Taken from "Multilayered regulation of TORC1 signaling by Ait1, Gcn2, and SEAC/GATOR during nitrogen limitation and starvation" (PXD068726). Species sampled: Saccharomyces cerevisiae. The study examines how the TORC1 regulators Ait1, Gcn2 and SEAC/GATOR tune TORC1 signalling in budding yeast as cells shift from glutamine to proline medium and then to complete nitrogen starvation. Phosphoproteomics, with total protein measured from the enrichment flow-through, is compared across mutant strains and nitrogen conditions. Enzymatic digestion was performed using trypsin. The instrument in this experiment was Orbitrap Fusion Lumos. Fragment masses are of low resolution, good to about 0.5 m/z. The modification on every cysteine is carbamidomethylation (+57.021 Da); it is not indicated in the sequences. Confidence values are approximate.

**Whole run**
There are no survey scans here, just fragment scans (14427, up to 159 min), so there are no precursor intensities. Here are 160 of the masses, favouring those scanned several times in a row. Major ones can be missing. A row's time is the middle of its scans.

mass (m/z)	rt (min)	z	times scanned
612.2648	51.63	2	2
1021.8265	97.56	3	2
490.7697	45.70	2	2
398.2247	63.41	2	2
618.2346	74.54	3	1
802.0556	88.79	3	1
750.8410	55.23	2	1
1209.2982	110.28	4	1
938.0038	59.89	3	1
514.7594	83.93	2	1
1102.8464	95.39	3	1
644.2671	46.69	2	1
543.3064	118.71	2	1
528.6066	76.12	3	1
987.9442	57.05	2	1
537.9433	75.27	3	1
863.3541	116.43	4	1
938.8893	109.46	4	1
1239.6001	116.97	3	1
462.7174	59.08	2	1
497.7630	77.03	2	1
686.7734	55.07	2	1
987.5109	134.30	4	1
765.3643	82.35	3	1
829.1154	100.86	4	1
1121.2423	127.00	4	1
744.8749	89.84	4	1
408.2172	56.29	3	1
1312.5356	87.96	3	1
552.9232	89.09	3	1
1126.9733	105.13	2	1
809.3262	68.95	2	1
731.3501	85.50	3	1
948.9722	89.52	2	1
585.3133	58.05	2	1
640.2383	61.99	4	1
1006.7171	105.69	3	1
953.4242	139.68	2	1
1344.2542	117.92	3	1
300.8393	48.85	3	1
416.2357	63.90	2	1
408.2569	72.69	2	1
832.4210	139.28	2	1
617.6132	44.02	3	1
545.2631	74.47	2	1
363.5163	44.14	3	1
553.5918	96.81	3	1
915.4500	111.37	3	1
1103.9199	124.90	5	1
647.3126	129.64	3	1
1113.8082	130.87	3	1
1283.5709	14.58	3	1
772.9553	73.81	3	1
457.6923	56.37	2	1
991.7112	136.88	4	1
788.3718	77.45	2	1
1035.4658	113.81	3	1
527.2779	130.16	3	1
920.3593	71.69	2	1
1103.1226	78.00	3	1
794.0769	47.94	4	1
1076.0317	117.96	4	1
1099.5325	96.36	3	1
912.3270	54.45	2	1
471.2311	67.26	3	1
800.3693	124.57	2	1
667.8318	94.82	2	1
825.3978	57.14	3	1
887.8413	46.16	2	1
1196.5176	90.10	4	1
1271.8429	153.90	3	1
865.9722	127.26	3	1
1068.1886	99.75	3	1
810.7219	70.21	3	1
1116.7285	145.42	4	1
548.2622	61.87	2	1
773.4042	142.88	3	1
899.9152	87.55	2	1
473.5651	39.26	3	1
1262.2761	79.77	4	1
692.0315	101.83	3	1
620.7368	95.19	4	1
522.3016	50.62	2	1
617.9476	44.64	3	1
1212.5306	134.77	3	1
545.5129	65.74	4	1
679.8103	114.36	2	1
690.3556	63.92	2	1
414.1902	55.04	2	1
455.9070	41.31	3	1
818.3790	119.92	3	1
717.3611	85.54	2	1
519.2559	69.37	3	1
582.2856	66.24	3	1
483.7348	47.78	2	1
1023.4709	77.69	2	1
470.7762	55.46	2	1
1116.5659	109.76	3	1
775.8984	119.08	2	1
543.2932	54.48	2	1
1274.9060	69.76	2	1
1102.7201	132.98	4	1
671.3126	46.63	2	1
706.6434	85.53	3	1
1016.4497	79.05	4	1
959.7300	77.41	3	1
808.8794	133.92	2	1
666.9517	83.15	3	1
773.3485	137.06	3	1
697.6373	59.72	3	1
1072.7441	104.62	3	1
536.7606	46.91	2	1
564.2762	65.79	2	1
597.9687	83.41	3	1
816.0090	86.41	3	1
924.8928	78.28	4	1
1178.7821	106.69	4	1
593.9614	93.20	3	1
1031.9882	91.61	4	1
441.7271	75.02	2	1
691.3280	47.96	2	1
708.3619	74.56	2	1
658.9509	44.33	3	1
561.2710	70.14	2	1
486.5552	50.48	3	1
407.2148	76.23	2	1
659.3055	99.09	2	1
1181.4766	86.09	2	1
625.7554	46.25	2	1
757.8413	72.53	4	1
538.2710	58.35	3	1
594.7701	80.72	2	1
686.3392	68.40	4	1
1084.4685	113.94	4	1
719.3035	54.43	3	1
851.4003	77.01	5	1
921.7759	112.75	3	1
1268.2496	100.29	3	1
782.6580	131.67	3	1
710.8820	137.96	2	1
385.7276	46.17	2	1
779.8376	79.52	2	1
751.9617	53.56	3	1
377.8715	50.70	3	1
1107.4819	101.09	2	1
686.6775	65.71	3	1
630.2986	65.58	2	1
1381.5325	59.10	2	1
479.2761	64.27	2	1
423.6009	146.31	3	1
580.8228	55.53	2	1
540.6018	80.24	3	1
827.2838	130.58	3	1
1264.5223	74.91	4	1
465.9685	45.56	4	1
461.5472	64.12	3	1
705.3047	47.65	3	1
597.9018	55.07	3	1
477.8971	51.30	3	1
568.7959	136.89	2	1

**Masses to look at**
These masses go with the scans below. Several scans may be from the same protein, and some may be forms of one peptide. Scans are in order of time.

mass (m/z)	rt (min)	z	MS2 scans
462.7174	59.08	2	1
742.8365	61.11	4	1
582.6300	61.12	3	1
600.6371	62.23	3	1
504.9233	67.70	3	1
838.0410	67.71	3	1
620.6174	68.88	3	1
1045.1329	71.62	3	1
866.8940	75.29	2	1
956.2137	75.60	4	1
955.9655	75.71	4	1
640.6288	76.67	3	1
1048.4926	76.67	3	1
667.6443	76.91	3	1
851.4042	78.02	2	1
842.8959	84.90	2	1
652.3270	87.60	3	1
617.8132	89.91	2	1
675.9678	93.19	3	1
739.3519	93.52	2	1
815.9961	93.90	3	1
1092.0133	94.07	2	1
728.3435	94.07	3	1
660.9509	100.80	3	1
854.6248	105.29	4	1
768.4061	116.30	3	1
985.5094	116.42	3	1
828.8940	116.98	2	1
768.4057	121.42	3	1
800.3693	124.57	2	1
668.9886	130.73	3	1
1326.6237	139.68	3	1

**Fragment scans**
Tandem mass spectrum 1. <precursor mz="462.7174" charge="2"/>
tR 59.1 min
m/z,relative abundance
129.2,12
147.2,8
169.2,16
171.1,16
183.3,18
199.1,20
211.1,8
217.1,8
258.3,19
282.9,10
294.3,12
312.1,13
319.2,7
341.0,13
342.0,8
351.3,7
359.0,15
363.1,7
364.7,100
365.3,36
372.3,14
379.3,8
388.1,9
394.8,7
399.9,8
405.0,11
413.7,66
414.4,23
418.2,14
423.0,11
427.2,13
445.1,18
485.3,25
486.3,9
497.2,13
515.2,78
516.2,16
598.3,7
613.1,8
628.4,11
Fragment ions: 171.1: a2, 199.1: b2, 312.1: b3, 363.1: y7-H3PO4++, 413.7: precursor-H3PO4++, 418.2: y4-H3PO4, 515.2: y5-H3PO4, 613.1: y5, 628.4: y6-H3PO4
What it could be:
* TPLPSSS[Phospho]R: 0.50
* TPLPS[Phospho]SSR: 0.25
* TPLPSS[Phospho]SR: 0.10
The site of the modification is ambiguous.
Source protein: Arrestin-related trafficking adapter 6 (ALY1, P36117) (or a close relative)

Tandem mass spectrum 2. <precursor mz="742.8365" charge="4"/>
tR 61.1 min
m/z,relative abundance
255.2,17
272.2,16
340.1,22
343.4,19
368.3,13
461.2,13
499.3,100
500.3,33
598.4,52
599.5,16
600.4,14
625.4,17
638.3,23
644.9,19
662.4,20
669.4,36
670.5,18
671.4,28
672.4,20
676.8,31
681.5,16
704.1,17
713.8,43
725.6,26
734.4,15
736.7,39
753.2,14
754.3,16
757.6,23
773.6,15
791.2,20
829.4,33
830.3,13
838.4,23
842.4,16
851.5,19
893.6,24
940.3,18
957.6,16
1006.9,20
Fragment ions: nothing assigned
What it could be: no confident match

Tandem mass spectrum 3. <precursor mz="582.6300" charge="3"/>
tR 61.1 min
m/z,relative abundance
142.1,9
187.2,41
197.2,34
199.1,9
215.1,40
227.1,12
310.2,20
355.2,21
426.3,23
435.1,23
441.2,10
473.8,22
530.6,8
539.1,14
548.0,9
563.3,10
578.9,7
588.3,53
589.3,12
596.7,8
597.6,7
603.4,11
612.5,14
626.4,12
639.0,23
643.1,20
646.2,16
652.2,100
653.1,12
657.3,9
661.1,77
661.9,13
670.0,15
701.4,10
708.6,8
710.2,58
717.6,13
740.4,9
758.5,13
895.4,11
Fragment ions: 187.2: a2, 197.2: b2-H2O, 215.1: b2, 310.2: b3-H2O, 441.2: y11+++ or y12-H3PO4+++, 473.8: y12+++, 530.6: b10-H3PO4++, 548.0: y10-H3PO4++, 588.3: y5, 589.3: y5 M+1, 596.7: y10++, 612.5: y11-H3PO4++, 657.3: y6-H3PO4, 661.1: y12-H3PO4++ or y11++, 670.0: b12-H2O++, 710.2: y12++, 717.6: y13-H3PO4++, 895.4: y8-H3PO4
What it could be:
* LTIPEQAHTS[Phospho]PTSRK: 0.95
Source protein: Serine/threonine-protein kinase KIN2 (KIN2, P13186)

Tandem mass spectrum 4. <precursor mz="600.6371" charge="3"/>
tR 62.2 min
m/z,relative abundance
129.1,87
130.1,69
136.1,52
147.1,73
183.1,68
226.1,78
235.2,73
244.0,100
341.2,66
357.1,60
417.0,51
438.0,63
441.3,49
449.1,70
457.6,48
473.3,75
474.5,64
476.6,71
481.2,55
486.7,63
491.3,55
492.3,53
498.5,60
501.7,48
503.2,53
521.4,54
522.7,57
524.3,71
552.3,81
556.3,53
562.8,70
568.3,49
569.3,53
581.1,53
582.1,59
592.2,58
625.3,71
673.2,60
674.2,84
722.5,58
Fragment ions: 129.1: y1-H2O, 147.1: y1, 244.0: b2, 357.1: b3 or y3, 524.3: y4, 568.3: precursor-H3PO4+++, 722.5: y13++ or b13++
What it could be:
* ENLPHSVAGTRNS[Phospho]PLK: 0.80
* ENLPHSVAGT[Phospho]RNSPLK: 0.10
* ENLPHS[Phospho]VAGTRNSPLK: 0.05
The site of the modification is ambiguous.
Source protein: DNA damage checkpoint protein 1 (DDC1, Q08949)

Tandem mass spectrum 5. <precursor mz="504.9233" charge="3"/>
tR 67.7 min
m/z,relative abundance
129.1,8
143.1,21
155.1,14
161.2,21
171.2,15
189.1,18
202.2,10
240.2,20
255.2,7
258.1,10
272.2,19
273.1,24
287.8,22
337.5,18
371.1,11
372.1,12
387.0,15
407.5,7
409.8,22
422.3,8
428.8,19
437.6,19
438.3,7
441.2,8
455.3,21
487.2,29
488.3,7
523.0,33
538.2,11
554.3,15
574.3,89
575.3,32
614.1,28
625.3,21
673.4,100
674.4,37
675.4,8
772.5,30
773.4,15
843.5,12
Fragment ions: 161.2: a2, 171.2: b2-H2O, 189.1: b2, 255.2: y2-NH3, 258.1: b3-H3PO4, 272.2: y2, 287.8: y5++, 371.1: b7++ or b4-H3PO4, 422.3: y8++, 441.2: a4, 487.2: y4, 488.3: y4 M+1, 523.0: y10++, 538.2: b5-H2O, 574.3: y5, 575.3: y5 M+1, 614.1: y12-H3PO4++, 673.4: y6, 674.4: y6 M+1, 772.5: y7, 773.4: y7 M+1, 843.5: y8
What it could be:
* STS[Phospho]ISNAVVSSKPR: 0.75
* STSIS[Phospho]NAVVSSKPR: 0.10
* S[Phospho]TSISNAVVSSKPR: 0.05
* ST[Phospho]SISNAVVSSKPR: 0.05
The site of the modification is ambiguous.
Source protein: GLC7-interacting protein 3 (GIP3, Q03016)

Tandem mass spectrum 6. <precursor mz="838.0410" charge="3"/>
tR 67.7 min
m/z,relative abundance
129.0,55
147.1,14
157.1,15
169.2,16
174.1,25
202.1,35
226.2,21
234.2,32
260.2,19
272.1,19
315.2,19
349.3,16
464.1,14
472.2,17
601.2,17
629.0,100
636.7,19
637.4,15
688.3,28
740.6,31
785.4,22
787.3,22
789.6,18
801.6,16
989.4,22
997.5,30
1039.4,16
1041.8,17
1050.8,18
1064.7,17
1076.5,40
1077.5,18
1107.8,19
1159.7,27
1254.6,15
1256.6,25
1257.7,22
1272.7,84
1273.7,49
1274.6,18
Fragment ions: 129.0: y1-H2O, 147.1: y1, 174.1: a2, 202.1: b2, 234.2: y2, 315.2: b3, 349.3: y3, 464.1: y4 or b4-H2O, 601.2: y5, 636.7: y12++, 688.3: y6, 787.3: y7, 789.6: b22+++, 801.6: y15++, 989.4: y9, 1076.5: y10, 1077.5: y10 M+1, 1272.7: y12, 1273.7: y12 M+1
What it could be:
* NSLS[Phospho]SDNLSNKPVSSDVSHDDSK: 0.45
* NSLSS[Phospho]DNLSNKPVSSDVSHDDSK: 0.40
* NSLSSDNLS[Phospho]NKPVSSDVSHDDSK: 0.15
The site of the modification is ambiguous.
Source protein: Arrestin-related trafficking adapter 6 (ALY1, P36117)

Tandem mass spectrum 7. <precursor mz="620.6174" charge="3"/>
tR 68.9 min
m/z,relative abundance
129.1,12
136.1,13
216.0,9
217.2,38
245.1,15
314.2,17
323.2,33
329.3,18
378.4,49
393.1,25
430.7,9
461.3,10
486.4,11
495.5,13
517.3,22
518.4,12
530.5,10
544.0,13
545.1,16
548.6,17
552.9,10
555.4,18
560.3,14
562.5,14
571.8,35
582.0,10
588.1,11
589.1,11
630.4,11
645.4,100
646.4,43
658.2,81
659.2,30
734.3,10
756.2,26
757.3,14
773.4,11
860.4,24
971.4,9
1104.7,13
Fragment ions: 129.1: y1-H2O, 323.2: y6++, 378.4: b7-H3PO4++, 393.1: b3-H3PO4, 430.7: y8++, 461.3: y4, 495.5: b9-H3PO4++ or y9-H2O++, 544.0: y10-H2O++ or b9++, 552.9: y10++, 571.8: b15+++, 588.1: b4, 645.4: y6, 646.4: y6 M+1, 658.2: b6-H3PO4, 659.2: b6-H3PO4 M+1, 756.2: b6, 757.3: b6 M+1, 773.4: y7, 860.4: y8, 1104.7: y10
What it could be:
* S[Phospho]RS[Phospho]PPAPFSQPSTGRK: 0.99
Source protein: Protein NRD1 (NRD1, P53617)

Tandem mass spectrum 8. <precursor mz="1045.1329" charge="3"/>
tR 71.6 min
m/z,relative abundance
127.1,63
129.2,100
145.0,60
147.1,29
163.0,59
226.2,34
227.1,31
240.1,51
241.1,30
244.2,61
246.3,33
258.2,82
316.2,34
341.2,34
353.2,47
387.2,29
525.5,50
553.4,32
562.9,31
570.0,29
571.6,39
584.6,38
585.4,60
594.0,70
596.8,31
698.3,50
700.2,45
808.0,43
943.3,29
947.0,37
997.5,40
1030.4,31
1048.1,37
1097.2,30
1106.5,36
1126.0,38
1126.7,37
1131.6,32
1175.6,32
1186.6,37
Fragment ions: 129.2: y1-H2O, 147.1: y1, 246.3: y2, 258.2: b2, 353.2: b3-H2O, 698.3: y18+++, 943.3: y8-H3PO4, 1048.1: y19-H3PO4++, 1097.2: y19++, 1131.6: y10-H3PO4
What it could be:
* EQISNNVGVTTNSTSNEETSRS[Phospho]QDDNVK: 0.60
* EQISNNVGVTTNSTSNEETS[Phospho]RSQDDNVK: 0.25
The site of the modification is ambiguous.
Source protein: RNA polymerase-associated protein LEO1 (LEO1, P38439)

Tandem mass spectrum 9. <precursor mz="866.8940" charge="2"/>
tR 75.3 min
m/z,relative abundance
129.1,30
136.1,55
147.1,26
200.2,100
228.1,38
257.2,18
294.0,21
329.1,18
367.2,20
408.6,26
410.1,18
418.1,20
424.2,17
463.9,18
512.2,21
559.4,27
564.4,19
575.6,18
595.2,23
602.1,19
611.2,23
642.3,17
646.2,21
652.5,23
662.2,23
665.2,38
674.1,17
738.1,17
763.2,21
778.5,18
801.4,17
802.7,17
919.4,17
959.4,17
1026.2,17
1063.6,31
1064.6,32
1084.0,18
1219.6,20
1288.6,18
Fragment ions: 129.1: y1-H2O, 147.1: y1, 200.2: a2, 228.1: b2, 329.1: b3, 564.4: y5, 642.3: a6, 665.2: y6, 778.5: y7, 1063.6: y10, 1219.6: y12-H3PO4
What it could be:
* NITSSS[Phospho]PSTITNESSK: 0.65
* NITSS[Phospho]SPSTITNESSK: 0.20
* NITS[Phospho]SSPSTITNESSK: 0.15
The site of the modification is ambiguous.
Source protein: Target of rapamycin complex 2 subunit TSC11 (TSC11, P40061)

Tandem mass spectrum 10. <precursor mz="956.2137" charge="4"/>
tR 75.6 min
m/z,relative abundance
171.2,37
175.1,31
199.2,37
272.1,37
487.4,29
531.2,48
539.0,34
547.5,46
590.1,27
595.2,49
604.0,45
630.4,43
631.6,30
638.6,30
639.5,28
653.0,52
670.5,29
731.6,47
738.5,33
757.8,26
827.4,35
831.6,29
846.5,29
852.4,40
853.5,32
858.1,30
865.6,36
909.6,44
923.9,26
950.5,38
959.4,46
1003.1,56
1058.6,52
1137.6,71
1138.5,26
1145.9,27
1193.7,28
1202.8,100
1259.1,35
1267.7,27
Fragment ions: 171.2: a2, 175.1: y1, 199.2: b2, 272.1: y2, 531.2: y5, 547.5: b11-H3PO4++, 604.0: b12-H3PO4++, 630.4: y6, 653.0: b12++, 731.6: y7, 738.5: b7-H3PO4, 846.5: y8, 865.6: y17++, 950.5: b8, 959.4: y19++, 1003.1: y20++ or b19++, 1137.6: y11, 1138.5: y11 M+1, 1193.7: y24-H2O++, 1202.8: y24++, 1259.1: y25++
What it could be:
* VVEGKRS[Phospho]NPGSLIN[Deamidated]GVQSTSTSSSTEGPHDTVGTTPR selected as M+1: 0.80
Source protein: MAP kinase kinase PBS2 (PBS2, P08018), if the peptide is right

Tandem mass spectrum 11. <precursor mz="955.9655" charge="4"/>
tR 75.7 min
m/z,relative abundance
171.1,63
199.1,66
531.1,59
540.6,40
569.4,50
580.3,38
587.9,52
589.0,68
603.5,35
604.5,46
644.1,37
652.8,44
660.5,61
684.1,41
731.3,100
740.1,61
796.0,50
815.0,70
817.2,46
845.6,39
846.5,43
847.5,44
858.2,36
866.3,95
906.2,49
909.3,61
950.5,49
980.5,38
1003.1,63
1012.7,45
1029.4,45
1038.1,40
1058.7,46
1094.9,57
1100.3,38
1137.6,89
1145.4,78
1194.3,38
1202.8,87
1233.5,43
Fragment ions: 171.1: a2, 199.1: b2, 531.1: y5, 569.4: y11++, 652.8: b12++, 660.5: b13-H3PO4++, 731.3: y7, 815.0: y16++, 846.5: y8, 909.3: y18++ or b17++, 950.5: b8, 1003.1: y20++ or b19++, 1137.6: y11, 1145.4: y23++, 1202.8: y24++
What it could be:
* VVEGKRS[Phospho]NPGSLIN[Deamidated]GVQSTSTSSSTEGPHDTVGTTPR: 0.70
* VVEGKRS[Phospho]NPGSLINGVQSTSTSSSTEGPHDTVGTTPR selected as M+1: 0.05
A deamidated peptide is hard to tell from a heavier isotope of the unmodified one.
Source protein: MAP kinase kinase PBS2 (PBS2, P08018), if the peptide is right

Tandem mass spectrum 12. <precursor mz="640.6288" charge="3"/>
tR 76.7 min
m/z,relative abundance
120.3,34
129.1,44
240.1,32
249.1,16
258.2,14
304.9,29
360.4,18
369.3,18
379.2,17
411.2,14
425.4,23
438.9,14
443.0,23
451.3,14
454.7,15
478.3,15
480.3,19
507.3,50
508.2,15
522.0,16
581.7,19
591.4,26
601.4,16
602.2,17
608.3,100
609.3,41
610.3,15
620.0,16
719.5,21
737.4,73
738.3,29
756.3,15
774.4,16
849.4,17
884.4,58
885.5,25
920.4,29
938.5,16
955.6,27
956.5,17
Fragment ions: 120.3: F immonium, 129.1: y1-H2O, 240.1: b2-H2O, 258.2: b2 or b4++, 304.9: y5++, 443.0: y7++, 478.3: y8++, 507.3: y4, 508.2: y4 M+1, 620.0: y11++, 737.4: y6, 738.3: y6 M+1, 884.4: y7, 885.5: y7 M+1, 955.6: y8, 956.5: y8 M+1
What it could be:
* EKQES[Phospho]PDAAFETGFRK: 0.90
Source protein: RNA polymerase-associated protein LEO1 (LEO1, P38439)

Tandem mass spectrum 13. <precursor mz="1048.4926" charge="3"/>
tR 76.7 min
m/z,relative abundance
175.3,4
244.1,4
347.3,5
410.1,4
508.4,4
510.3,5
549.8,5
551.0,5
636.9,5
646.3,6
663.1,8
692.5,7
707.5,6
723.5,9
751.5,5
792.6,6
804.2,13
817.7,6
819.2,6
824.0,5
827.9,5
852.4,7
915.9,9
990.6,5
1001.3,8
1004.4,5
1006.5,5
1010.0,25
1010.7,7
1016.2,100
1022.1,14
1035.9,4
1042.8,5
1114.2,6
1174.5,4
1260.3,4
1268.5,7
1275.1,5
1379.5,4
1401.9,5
Fragment ions: 244.1: b2, 663.1: y5, 723.5: b13-H2O++, 852.4: b8-H3PO4, 1016.2: precursor-H3PO4+++, 1022.1: b20-H3PO4++, 1114.2: b22-H3PO4++, 1174.5: y10-NH3
What it could be:
* RSPST[Phospho]PIMPSQNSNNSSSTSAIRPNNYR: 0.25
* RS[Phospho]PSTPIMPSQNSNNSSSTSAIRPNNYR: 0.20
* RSPS[Phospho]TPIMPSQNSNNSSSTSAIRPNNYR: 0.15
* RSPSTPIMPSQNSNNSSSTS[Phospho]AIRPNNYR: 0.05
The site of the modification is ambiguous.
Source protein: Flippase kinase 1 (FPK1, P53739), if the peptide is right

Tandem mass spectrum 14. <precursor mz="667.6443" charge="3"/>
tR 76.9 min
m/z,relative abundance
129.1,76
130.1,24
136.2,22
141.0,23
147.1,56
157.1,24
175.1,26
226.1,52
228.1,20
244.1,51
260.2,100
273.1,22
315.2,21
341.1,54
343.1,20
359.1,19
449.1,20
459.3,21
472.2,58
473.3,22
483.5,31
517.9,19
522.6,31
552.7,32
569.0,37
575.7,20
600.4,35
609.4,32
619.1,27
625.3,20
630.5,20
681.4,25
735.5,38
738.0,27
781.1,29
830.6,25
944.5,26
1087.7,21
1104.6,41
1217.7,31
Fragment ions: 129.1: y1-H2O, 147.1: y1, 157.1: b2-H2O, 175.1: b2, 244.1: b3-H3PO4, 260.2: y2, 343.1: b4-H3PO4, 449.1: b9++, 472.2: y4, 473.3: y4 M+1, 552.7: y9++, 600.4: y5, 609.4: y10++, 625.3: b6-NH3, 781.1: y14++, 830.6: y7 or y15++, 944.5: y8, 1104.6: y9, 1217.7: y10
What it could be:
* SSS[Phospho]VSNAALCNTEKPDLK: 0.55
* SS[Phospho]SVSNAALCNTEKPDLK: 0.20
* SSSVS[Phospho]NAALCNTEKPDLK: 0.15
* S[Phospho]SSVSNAALCNTEKPDLK: 0.10
The site of the modification is ambiguous.
Source protein: GLC7-interacting protein 3 (GIP3, Q03016)

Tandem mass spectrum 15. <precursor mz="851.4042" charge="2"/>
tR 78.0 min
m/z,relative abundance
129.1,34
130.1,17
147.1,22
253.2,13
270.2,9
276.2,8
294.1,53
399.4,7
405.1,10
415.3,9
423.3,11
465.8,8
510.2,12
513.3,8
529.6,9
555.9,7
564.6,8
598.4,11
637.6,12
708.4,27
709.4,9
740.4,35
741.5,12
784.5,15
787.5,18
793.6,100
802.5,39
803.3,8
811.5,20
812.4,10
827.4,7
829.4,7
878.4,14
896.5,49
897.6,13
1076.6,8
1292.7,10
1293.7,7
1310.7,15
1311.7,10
Fragment ions: 129.1: y1-H2O, 147.1: y1, 253.2: b2-NH3, 270.2: b2, 276.2: y2-H2O, 294.1: y2, 399.4: b3, 405.1: y3-H2O or b7-H2O++, 423.3: y3, 510.2: y4, 513.3: b4, 598.4: a5, 708.4: y6, 709.4: y6 M+1, 740.4: b6, 741.5: b6 M+1, 802.5: precursor-H3PO4++, 827.4: b7, 896.5: b8-H3PO4, 897.6: b8-H3PO4 M+1, 1076.6: y9, 1310.7: b12-H3PO4, 1311.7: b12-H3PO4 M+1
What it could be:
* LRENLNSS[Phospho]PTSEFK: 0.95
Source protein: DNA polymerase alpha catalytic subunit A (POL1, P13382)

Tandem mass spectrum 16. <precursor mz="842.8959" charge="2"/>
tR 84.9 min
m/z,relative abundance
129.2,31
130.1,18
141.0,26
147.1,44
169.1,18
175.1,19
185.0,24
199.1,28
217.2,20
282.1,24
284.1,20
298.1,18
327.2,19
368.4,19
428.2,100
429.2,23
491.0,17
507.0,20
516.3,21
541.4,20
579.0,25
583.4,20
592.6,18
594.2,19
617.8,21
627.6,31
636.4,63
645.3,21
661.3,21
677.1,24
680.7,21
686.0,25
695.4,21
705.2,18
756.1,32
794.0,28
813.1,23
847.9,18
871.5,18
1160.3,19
Fragment ions: 129.2: y1-H2O, 147.1: y1, 199.1: b2-H2O, 217.2: b2, 298.1: b3-H2O, 428.2: y4, 429.2: y4 M+1, 541.4: y5, 579.0: y11-H3PO4++, 627.6: y11++, 636.4: y12-H3PO4++, 756.1: y7, 794.0: precursor-H3PO4++, 871.5: y8
What it could be:
* ESVDS[Phospho]SEDSKLPALK: 0.50
* ESVDSS[Phospho]EDSKLPALK: 0.45
The site of the modification is ambiguous.
Source protein: GLC7-interacting protein 3 (GIP3, Q03016)

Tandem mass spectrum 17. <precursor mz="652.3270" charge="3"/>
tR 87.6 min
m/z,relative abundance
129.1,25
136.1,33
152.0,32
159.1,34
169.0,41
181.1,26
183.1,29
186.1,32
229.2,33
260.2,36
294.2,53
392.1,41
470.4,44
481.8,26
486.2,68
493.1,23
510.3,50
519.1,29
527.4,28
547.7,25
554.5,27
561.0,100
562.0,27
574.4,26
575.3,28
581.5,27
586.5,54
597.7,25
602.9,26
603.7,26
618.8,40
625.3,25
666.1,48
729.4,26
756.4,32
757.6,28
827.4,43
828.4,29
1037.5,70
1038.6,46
Fragment ions: 152.0: y2++, 169.0: b2-NH3, 186.1: b2, 519.1: y9++, 561.0: y10-H3PO4++, 666.1: y12-H3PO4++ or y11++, 756.4: y6, 827.4: y7, 1037.5: y9, 1038.6: y9 M+1
What it could be:
* GQNNIPLT[Phospho]PLATNTHQR: 0.99
Source protein: Serine/threonine-protein kinase KIN2 (KIN2, P13186)

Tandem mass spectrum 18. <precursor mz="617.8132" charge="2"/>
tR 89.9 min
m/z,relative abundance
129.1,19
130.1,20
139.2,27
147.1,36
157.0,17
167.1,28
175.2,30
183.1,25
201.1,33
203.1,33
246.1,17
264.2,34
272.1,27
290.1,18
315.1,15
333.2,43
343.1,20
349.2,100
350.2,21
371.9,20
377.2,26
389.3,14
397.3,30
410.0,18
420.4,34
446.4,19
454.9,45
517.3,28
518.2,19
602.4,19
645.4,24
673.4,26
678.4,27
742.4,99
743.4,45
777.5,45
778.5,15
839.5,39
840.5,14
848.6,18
Fragment ions: 129.1: y1-H2O, 130.1: y1-NH3, 147.1: y1, 201.1: a2, 246.1: y2, 333.2: y3, 371.9: y7++, 420.4: y8++, 446.4: y4, 454.9: y9-H3PO4++, 517.3: y5, 645.4: y6, 742.4: y7, 743.4: y7 M+1, 839.5: y8, 840.5: y8 M+1
What it could be:
* EVS[Phospho]PPQAISVK: 0.99
Source protein: Protein STB3 (STB3, Q12427)

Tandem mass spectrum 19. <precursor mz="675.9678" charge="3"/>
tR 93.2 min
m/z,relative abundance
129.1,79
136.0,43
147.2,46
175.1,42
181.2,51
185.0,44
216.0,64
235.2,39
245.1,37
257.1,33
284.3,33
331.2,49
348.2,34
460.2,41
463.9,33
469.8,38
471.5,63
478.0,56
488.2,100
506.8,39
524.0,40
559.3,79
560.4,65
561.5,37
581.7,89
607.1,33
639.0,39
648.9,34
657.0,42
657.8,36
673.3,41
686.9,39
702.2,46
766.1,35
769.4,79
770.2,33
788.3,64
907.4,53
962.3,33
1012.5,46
Fragment ions: 175.1: y1, 216.0: b2, 331.2: b3, 478.0: b4, 488.2: y4, 559.3: y5, 673.3: y12++, 769.4: y7, 770.2: y7 M+1
What it could be:
* SQDFFGPHSSS[Phospho]PIAPSER: 0.70
* SQDFFGPHSS[Phospho]SPIAPSER: 0.15
* SQDFFGPHS[Phospho]SSPIAPSER: 0.10
The site of the modification is ambiguous.
Source protein: Regulator of Ty1 transposition protein 105 (RTT105, P40063)

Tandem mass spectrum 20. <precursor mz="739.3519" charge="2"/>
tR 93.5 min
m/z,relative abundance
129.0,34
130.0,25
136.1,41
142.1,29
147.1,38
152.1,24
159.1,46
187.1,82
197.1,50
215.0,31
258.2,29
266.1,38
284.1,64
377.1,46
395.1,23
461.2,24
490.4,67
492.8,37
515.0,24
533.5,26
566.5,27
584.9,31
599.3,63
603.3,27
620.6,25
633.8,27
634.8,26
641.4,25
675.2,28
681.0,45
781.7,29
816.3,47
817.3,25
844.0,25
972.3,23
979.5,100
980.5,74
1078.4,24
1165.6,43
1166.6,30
Fragment ions: 129.0: y1-H2O, 136.1: Y immonium, 147.1: y1, 187.1: a2, 197.1: b2-H2O, 215.0: b2, 258.2: y2-H2O, 284.1: b3-H2O, 377.1: y3, 490.4: y4, 633.8: y11-H3PO4++, 816.3: y7-H3PO4, 817.3: y7-H3PO4 M+1, 979.5: y8-H3PO4, 980.5: y8-H3PO4 M+1, 1078.4: y9-H3PO4, 1165.6: y10-H3PO4, 1166.6: y10-H3PO4 M+1
What it could be:
* LTSVYS[Phospho]QELTEK: 0.90
* LTS[Phospho]VYSQELTEK: 0.10
The site of the modification is ambiguous.
Source protein: Serine/threonine-protein kinase KIN2 (KIN2, P13186)

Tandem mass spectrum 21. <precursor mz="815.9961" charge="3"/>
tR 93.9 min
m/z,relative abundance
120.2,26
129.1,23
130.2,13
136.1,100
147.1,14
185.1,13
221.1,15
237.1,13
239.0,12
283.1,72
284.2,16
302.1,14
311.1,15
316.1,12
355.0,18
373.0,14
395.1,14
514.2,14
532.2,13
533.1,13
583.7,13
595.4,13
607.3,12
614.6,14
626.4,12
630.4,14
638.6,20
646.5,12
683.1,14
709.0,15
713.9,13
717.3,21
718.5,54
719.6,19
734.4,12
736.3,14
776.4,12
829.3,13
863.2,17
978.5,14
Fragment ions: 129.1: y1-H2O, 136.1: Y immonium, 147.1: y1, 283.1: a2, 311.1: b2, 395.1: y3, 514.2: y4-H2O, 532.2: y4, 683.1: b6, 717.3: y6-NH3, 734.4: y6, 776.4: y13-H3PO4++, 863.2: y7, 978.5: y8
What it could be:
* FYGEDANNFS[Phospho]DQDETTHTFK: 0.98
Source protein: RNA polymerase-associated protein LEO1 (LEO1, P38439)

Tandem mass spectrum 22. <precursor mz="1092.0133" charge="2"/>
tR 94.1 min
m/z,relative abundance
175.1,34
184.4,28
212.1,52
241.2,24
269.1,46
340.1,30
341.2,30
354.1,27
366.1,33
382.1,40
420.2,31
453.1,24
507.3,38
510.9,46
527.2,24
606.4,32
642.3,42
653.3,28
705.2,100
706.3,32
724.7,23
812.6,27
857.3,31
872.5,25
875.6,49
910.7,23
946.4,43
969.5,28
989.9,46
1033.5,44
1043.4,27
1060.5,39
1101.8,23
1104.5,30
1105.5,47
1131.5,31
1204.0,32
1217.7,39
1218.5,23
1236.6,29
Fragment ions: 175.1: y1, 212.1: b3-H2O, 420.2: y4, 507.3: y5, 705.2: y7, 706.3: y7 M+1, 872.5: y8, 875.6: y9-H3PO4, 946.4: y10-H3PO4, 1033.5: y11-H3PO4, 1043.4: precursor-H3PO4++, 1104.5: y12-H3PO4, 1131.5: y11, 1217.7: y13-H3PO4
What it could be:
* AASEPNGLQLASATS[Phospho]PTSSSAR: 0.90
Source protein: Flippase kinase 1 (FPK1, P53739)

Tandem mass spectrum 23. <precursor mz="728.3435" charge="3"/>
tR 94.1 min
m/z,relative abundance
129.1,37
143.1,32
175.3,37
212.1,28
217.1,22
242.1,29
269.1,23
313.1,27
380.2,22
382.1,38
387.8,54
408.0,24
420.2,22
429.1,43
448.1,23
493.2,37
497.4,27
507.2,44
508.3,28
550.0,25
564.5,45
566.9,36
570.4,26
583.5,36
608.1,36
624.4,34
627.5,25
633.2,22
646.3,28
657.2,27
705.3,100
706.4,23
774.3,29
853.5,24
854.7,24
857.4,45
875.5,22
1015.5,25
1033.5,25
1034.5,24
The same neutral mass as scan 22, in a different charge state and at about the same time. Shared peaks include that scan's y1, y4, y5 and y7.
Fragment ions: 143.1: b2, 175.3: y1, 212.1: b3-H2O, 387.8: y8-H3PO4++, 420.2: y4, 507.2: y5, 570.4: b12++ or b6, 608.1: y6, 705.3: y7, 706.4: y7 M+1, 774.3: y8-H3PO4, 875.5: y9-H3PO4, 1033.5: y11-H3PO4
What it could be:
* AASEPNGLQLASATS[Phospho]PTSSSAR: 0.95
Source protein: Flippase kinase 1 (FPK1, P53739)

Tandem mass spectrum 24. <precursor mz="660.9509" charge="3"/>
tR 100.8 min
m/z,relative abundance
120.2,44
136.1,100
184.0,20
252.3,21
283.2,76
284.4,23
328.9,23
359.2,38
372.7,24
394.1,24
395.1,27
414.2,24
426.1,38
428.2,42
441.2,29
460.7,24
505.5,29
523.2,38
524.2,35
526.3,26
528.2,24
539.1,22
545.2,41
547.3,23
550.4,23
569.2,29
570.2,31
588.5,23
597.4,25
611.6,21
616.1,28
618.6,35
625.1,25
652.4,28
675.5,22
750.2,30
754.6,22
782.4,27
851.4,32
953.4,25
Fragment ions: 120.2: F immonium, 136.1: Y immonium, 283.2: a2 or y5-H3PO4++, 359.2: y3, 426.1: b3, 428.2: y4-H3PO4, 523.2: b4-H2O, 526.3: y4 or y9++, 570.2: y10++, 611.6: y16+++, 616.1: b11++, 618.6: y11++, 652.4: y6-H3PO4, 750.2: y6, 851.4: y7, 953.4: y9-H3PO4
What it could be:
* FYDDFGPSSITSHS[Phospho]PSR selected as M+1: 0.95
Source protein: Holliday junction resolvase YEN1 (YEN1, P40028)

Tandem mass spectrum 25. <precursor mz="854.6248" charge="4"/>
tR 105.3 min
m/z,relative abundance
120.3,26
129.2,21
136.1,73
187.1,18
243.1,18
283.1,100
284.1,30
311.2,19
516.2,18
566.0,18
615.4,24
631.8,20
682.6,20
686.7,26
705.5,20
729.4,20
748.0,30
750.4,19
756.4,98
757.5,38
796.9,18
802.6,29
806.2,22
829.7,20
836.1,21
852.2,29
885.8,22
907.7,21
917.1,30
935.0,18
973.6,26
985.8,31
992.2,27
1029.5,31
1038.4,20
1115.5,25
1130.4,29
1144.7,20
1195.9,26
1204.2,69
Fragment ions: 136.1: Y immonium, 283.1: a2, 311.2: b2, 516.2: y4, 615.4: y5, 631.8: y10++, 682.6: y11++, 729.4: y6, 852.2: y14++, 907.7: b15++ or y15-H2O++, 1038.4: y17++, 1115.5: y9
What it could be:
* FYGEDANNFS[Phospho]DQDETTHTFKEENVELVR selected as M+1: 0.75
* FYGEDANNFSDQDETT[Phospho]HTFKEENVELVR selected as M+1: 0.10
* FYGEDANNFSDQDET[Phospho]THTFKEENVELVR selected as M+1: 0.05
The site of the modification is ambiguous.
Source protein: RNA polymerase-associated protein LEO1 (LEO1, P38439)

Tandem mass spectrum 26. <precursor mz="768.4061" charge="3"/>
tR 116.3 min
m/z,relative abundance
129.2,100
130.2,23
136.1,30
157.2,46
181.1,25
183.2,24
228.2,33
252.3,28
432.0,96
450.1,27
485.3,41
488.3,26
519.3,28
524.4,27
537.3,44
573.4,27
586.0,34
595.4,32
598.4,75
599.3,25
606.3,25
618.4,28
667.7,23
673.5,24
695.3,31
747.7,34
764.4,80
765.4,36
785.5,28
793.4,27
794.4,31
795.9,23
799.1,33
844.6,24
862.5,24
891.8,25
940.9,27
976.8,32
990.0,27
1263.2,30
Fragment ions: 129.2: a2 or y1-H2O, 157.2: b2, 228.2: b3, 432.0: y8++, 488.3: y9++, 598.4: y6, 599.3: y6 M+1, 695.3: b8-NH3, 747.7: y14-H3PO4++ or y13++, 764.4: y8-H3PO4, 844.6: b16-H2O++ or y8-H2O, 862.5: y8, 940.9: y18-H3PO4++, 990.0: y18++
What it could be:
* GVAPTASKPQT[Phospho]PILPS[Phospho]PALAVK: 0.75
* GVAPTAS[Phospho]KPQTPILPS[Phospho]PALAVK: 0.10
* GVAPT[Phospho]ASKPQTPILPS[Phospho]PALAVK: 0.05
The site of the modification is ambiguous.
Source protein: GLC7-interacting protein 3 (GIP3, Q03016)

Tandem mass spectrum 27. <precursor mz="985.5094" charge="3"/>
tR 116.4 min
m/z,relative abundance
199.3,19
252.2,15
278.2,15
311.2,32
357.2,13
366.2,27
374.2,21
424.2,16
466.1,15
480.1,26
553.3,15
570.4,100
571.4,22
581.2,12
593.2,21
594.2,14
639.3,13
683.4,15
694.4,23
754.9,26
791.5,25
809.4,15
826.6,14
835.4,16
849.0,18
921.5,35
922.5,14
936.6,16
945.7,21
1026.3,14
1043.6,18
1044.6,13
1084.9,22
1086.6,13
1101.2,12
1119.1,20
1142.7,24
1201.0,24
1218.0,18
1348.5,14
Fragment ions: 357.2: y3-NH3, 366.2: b3, 374.2: y3, 480.1: b4, 553.3: y5-NH3, 570.4: y5, 571.4: y5 M+1, 593.2: b5, 683.4: y6, 694.4: b6, 754.9: y15++, 921.5: b8, 922.5: b8 M+1, 1043.6: y10, 1044.6: y10 M+1, 1142.7: y11, 1348.5: b26++ or b13-H3PO4
What it could be:
* VEHNITNIDGATT[Phospho]PPTAVASTTIPVNIK: 0.65
* VEHNITNIDGAT[Phospho]TPPTAVASTTIPVNIK: 0.15
The site of the modification is ambiguous.
Source protein: Protein STB3 (STB3, Q12427)

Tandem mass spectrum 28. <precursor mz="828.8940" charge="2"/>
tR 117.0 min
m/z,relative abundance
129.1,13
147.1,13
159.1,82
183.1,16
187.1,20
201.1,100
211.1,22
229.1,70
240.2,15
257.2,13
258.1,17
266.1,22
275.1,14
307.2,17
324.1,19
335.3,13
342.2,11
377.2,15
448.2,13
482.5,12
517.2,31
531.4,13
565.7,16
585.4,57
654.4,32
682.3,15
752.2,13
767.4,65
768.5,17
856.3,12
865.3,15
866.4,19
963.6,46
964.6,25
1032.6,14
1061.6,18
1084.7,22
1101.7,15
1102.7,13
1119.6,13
Fragment ions: 129.1: y1-H2O, 147.1: y1, 201.1: a2, 211.1: b2-H2O, 229.1: b2, 257.2: y2-H2O, 258.1: y2-NH3, 275.1: y2, 324.1: b3-H2O, 342.2: b3, 482.5: y9-H3PO4++ or y8++, 531.4: y9++, 585.4: y5, 654.4: y6-H3PO4, 767.4: y7-H3PO4, 768.5: y7-H3PO4 M+1, 865.3: y7, 866.4: y8-H3PO4, 963.6: y9-H3PO4, 964.6: y8, 1061.6: y9
What it could be:
* EVLSS[Phospho]PVLS[Phospho]PNVQK: 0.80
* EVLS[Phospho]SPVLS[Phospho]PNVQK: 0.15
The site of the modification is ambiguous.
Source protein: Arrestin-related trafficking adapter 6 (ALY1, P36117)

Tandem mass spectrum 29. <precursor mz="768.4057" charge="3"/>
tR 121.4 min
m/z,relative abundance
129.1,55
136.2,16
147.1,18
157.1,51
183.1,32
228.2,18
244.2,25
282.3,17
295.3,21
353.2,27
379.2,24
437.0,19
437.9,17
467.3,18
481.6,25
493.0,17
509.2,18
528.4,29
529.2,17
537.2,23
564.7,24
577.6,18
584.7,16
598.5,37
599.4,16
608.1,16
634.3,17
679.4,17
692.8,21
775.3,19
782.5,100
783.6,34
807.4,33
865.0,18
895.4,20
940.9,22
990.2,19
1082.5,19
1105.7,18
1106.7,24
Fragment ions: 129.1: a2 or y1-H2O, 147.1: y1, 157.1: b2, 228.2: b3, 509.2: b10++, 598.5: y6, 692.8: y19+++, 782.5: y8, 783.6: y8 M+1, 990.2: y18++, 1105.7: y11
What it could be:
* GVAPTAS[Phospho]KPQT[Phospho]PILPSPALAVK: 0.50
* GVAPT[Phospho]ASKPQT[Phospho]PILPSPALAVK: 0.35
The site of the modification is ambiguous.
Source protein: GLC7-interacting protein 3 (GIP3, Q03016)

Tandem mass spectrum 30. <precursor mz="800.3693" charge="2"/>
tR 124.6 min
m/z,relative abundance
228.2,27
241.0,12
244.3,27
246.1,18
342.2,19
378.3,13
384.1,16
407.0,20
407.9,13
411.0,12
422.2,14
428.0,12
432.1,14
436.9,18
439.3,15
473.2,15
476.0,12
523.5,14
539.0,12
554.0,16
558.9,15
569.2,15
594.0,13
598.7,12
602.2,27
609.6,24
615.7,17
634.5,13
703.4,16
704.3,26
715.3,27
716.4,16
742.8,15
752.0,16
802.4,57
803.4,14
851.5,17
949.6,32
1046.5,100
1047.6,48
Fragment ions: 228.2: b3-H3PO4 or y2-H2O, 246.1: y2, 342.2: b4-H3PO4 or y3-NH3, 473.2: y4, 554.0: b5, 602.2: y5, 715.3: y6, 716.4: y6 M+1, 802.4: y7, 803.4: y7 M+1, 949.6: y8, 1046.5: y9, 1047.6: y9 M+1
What it could be:
* TGS[Phospho]NNPFSLENIAR: 0.60
* T[Phospho]GSNNPFSLENIAR: 0.35
The site of the modification is ambiguous.
Source protein: Clathrin coat assembly protein AP180B (YAP1802, P53309)

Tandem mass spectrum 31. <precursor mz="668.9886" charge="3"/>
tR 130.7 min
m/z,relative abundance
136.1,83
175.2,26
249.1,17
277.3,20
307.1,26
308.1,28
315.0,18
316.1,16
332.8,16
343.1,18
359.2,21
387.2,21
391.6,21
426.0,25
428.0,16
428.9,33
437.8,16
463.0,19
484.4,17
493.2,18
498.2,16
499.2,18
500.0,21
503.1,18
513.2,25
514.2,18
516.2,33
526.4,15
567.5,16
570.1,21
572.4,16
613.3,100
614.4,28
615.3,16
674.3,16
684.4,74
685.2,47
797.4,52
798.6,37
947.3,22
Fragment ions: 136.1: Y immonium, 175.2: y1, 307.1: y5++, 387.2: y3, 516.2: y4, 613.3: y5, 614.4: y5 M+1, 684.4: y6, 797.4: y7
What it could be:
* T[Phospho]NSFVGTEEYIAPEVIR: 0.45
* T[Phospho]NSFVGTEEYLAPEVIR: 0.25
* TNS[Phospho]FVGTEEYIAPEVIR: 0.10
Source protein: Flippase kinase 1 (FPK1, P53739) (or a close relative)

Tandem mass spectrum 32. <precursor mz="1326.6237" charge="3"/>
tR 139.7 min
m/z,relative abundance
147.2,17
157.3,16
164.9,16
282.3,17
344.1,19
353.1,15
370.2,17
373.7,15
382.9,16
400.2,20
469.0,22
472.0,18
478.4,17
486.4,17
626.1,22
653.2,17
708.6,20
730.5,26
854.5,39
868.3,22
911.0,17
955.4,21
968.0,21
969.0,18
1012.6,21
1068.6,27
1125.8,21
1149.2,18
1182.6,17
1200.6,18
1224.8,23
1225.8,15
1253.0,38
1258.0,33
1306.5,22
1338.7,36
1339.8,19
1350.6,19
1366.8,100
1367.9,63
Fragment ions: 147.2: y1, 370.2: b6++, 478.4: b8++, 486.4: y4, 730.5: y6, 854.5: b7, 955.4: b8, 968.0: b18++, 1012.6: y8, 1068.6: b9, 1224.8: a11, 1253.0: b11, 1258.0: y22++, 1306.5: y23++, 1338.7: a12, 1366.8: b12, 1367.9: b12 M+1
What it could be:
* RQNVLQDTLLANPPSAQSLADEEDDEDS[Phospho]DEDIILK selected as M+1: 0.65
* RQNVLQDTLLANPPSAQS[Phospho]LADEEDDEDSDEDIILK selected as M+1: 0.10
* RQNVLQDTLLANPPS[Phospho]AQSLADEEDDEDSDEDIILK selected as M+1: 0.10
The site of the modification is ambiguous.
Source protein: DNA polymerase alpha catalytic subunit A (POL1, P13382)

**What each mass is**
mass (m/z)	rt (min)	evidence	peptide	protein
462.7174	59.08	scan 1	TPLPSSS[Phospho]R (site uncertain)	ALY1 (or a close relative)
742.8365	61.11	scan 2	not assigned	-
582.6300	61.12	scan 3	LTIPEQAHTS[Phospho]PTSRK	KIN2
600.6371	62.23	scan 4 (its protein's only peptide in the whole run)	ENLPHSVAGTRNS[Phospho]PLK (site uncertain)	DDC1 (rests on one peptide)
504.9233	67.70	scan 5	STS[Phospho]ISNAVVSSKPR (site uncertain)	GIP3
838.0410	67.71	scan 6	NSLS[Phospho]SDNLSNKPVSSDVSHDDSK (site uncertain)	ALY1
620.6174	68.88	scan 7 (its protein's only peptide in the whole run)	S[Phospho]RS[Phospho]PPAPFSQPSTGRK	NRD1 (rests on one peptide)
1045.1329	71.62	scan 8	EQISNNVGVTTNSTSNEETSRS[Phospho]QDDNVK (site uncertain)	LEO1
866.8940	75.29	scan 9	NITSSS[Phospho]PSTITNESSK (site uncertain)	TSC11
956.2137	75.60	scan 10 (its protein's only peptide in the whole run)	VVEGKRS[Phospho]NPGSLIN[Deamidated]GVQSTSTSSSTEGPHDTVGTTPR selected as M+1 (uncertain)	PBS2, if the peptide is right (rests on one peptide)
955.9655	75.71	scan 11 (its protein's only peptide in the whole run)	VVEGKRS[Phospho]NPGSLIN[Deamidated]GVQSTSTSSSTEGPHDTVGTTPR (uncertain)	PBS2, if the peptide is right (rests on one peptide)
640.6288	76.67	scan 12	EKQES[Phospho]PDAAFETGFRK	LEO1
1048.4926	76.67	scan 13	RSPST[Phospho]PIMPSQNSNNSSSTSAIRPNNYR (only a guess)	FPK1, if the peptide is right
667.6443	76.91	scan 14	SSS[Phospho]VSNAALCNTEKPDLK (site uncertain)	GIP3
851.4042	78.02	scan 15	LRENLNSS[Phospho]PTSEFK	POL1
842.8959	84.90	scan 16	ESVDS[Phospho]SEDSKLPALK (site uncertain)	GIP3
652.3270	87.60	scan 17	GQNNIPLT[Phospho]PLATNTHQR	KIN2
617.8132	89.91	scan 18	EVS[Phospho]PPQAISVK	STB3
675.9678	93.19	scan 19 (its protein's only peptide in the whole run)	SQDFFGPHSSS[Phospho]PIAPSER (site uncertain)	RTT105 (rests on one peptide)
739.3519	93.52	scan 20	LTSVYS[Phospho]QELTEK (site uncertain)	KIN2
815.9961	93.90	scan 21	FYGEDANNFS[Phospho]DQDETTHTFK	LEO1
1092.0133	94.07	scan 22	AASEPNGLQLASATS[Phospho]PTSSSAR	FPK1
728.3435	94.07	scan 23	AASEPNGLQLASATS[Phospho]PTSSSAR	FPK1
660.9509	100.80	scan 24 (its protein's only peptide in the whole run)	FYDDFGPSSITSHS[Phospho]PSR selected as M+1	YEN1 (rests on one peptide)
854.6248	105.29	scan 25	FYGEDANNFS[Phospho]DQDETTHTFKEENVELVR selected as M+1 (site uncertain)	LEO1
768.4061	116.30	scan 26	GVAPTASKPQT[Phospho]PILPS[Phospho]PALAVK (site uncertain)	GIP3
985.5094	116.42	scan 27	VEHNITNIDGATT[Phospho]PPTAVASTTIPVNIK (site uncertain)	STB3
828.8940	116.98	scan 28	EVLSS[Phospho]PVLS[Phospho]PNVQK (site uncertain)	ALY1
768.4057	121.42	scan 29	GVAPTAS[Phospho]KPQT[Phospho]PILPSPALAVK (site uncertain)	GIP3
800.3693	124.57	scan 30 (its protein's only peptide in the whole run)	TGS[Phospho]NNPFSLENIAR (site uncertain)	YAP1802 (rests on one peptide)
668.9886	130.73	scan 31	T[Phospho]NSFVGTEEYIAPEVIR (site uncertain)	FPK1 (or a close relative)
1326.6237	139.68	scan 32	RQNVLQDTLLANPPSAQSLADEEDDEDS[Phospho]DEDIILK selected as M+1 (site uncertain)	POL1

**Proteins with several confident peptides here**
- Scans 1, 6 and 28: 3 peptides of Arrestin-related trafficking adapter 6 (ALY1, P36117). These scans cover residues 181-203, 210-217 and 565-578 of its 915 residues. 1 of the peptides could also come from a close relative.
- Scans 3, 17 and 20: 3 peptides of Serine/threonine-protein kinase KIN2 (KIN2, P13186). These scans cover residues 600-614, 883-894 and 1024-1040 of its 1147 residues.
- Scans 5, 14, 16, 26 and 29: 4 peptides of GLC7-interacting protein 3 (GIP3, Q03016). These scans cover residues 64-81, 141-154, 254-275 and 1024-1038 of its 1276 residues.
- Scans 8, 12, 21 and 25: 4 peptides of RNA polymerase-associated protein LEO1 (LEO1, P38439). These scans cover residues 13-40, 123-150 and 354-369 of its 464 residues.
- Scans 15 and 32: 2 peptides of DNA polymerase alpha catalytic subunit A (POL1, P13382). These scans cover residues 163-176 and 247-281 of its 1468 residues.
- Scans 18 and 27: 2 peptides of Protein STB3 (STB3, Q12427). These scans cover residues 7-17 and 163-190 of its 513 residues.
- Scans 22, 23 and 31: 2 peptides of Flippase kinase 1 (FPK1, P53739). These scans cover residues 412-433 and 674-690 of its 893 residues. 1 of the peptides could also come from a close relative. Scan 13 may belong here too.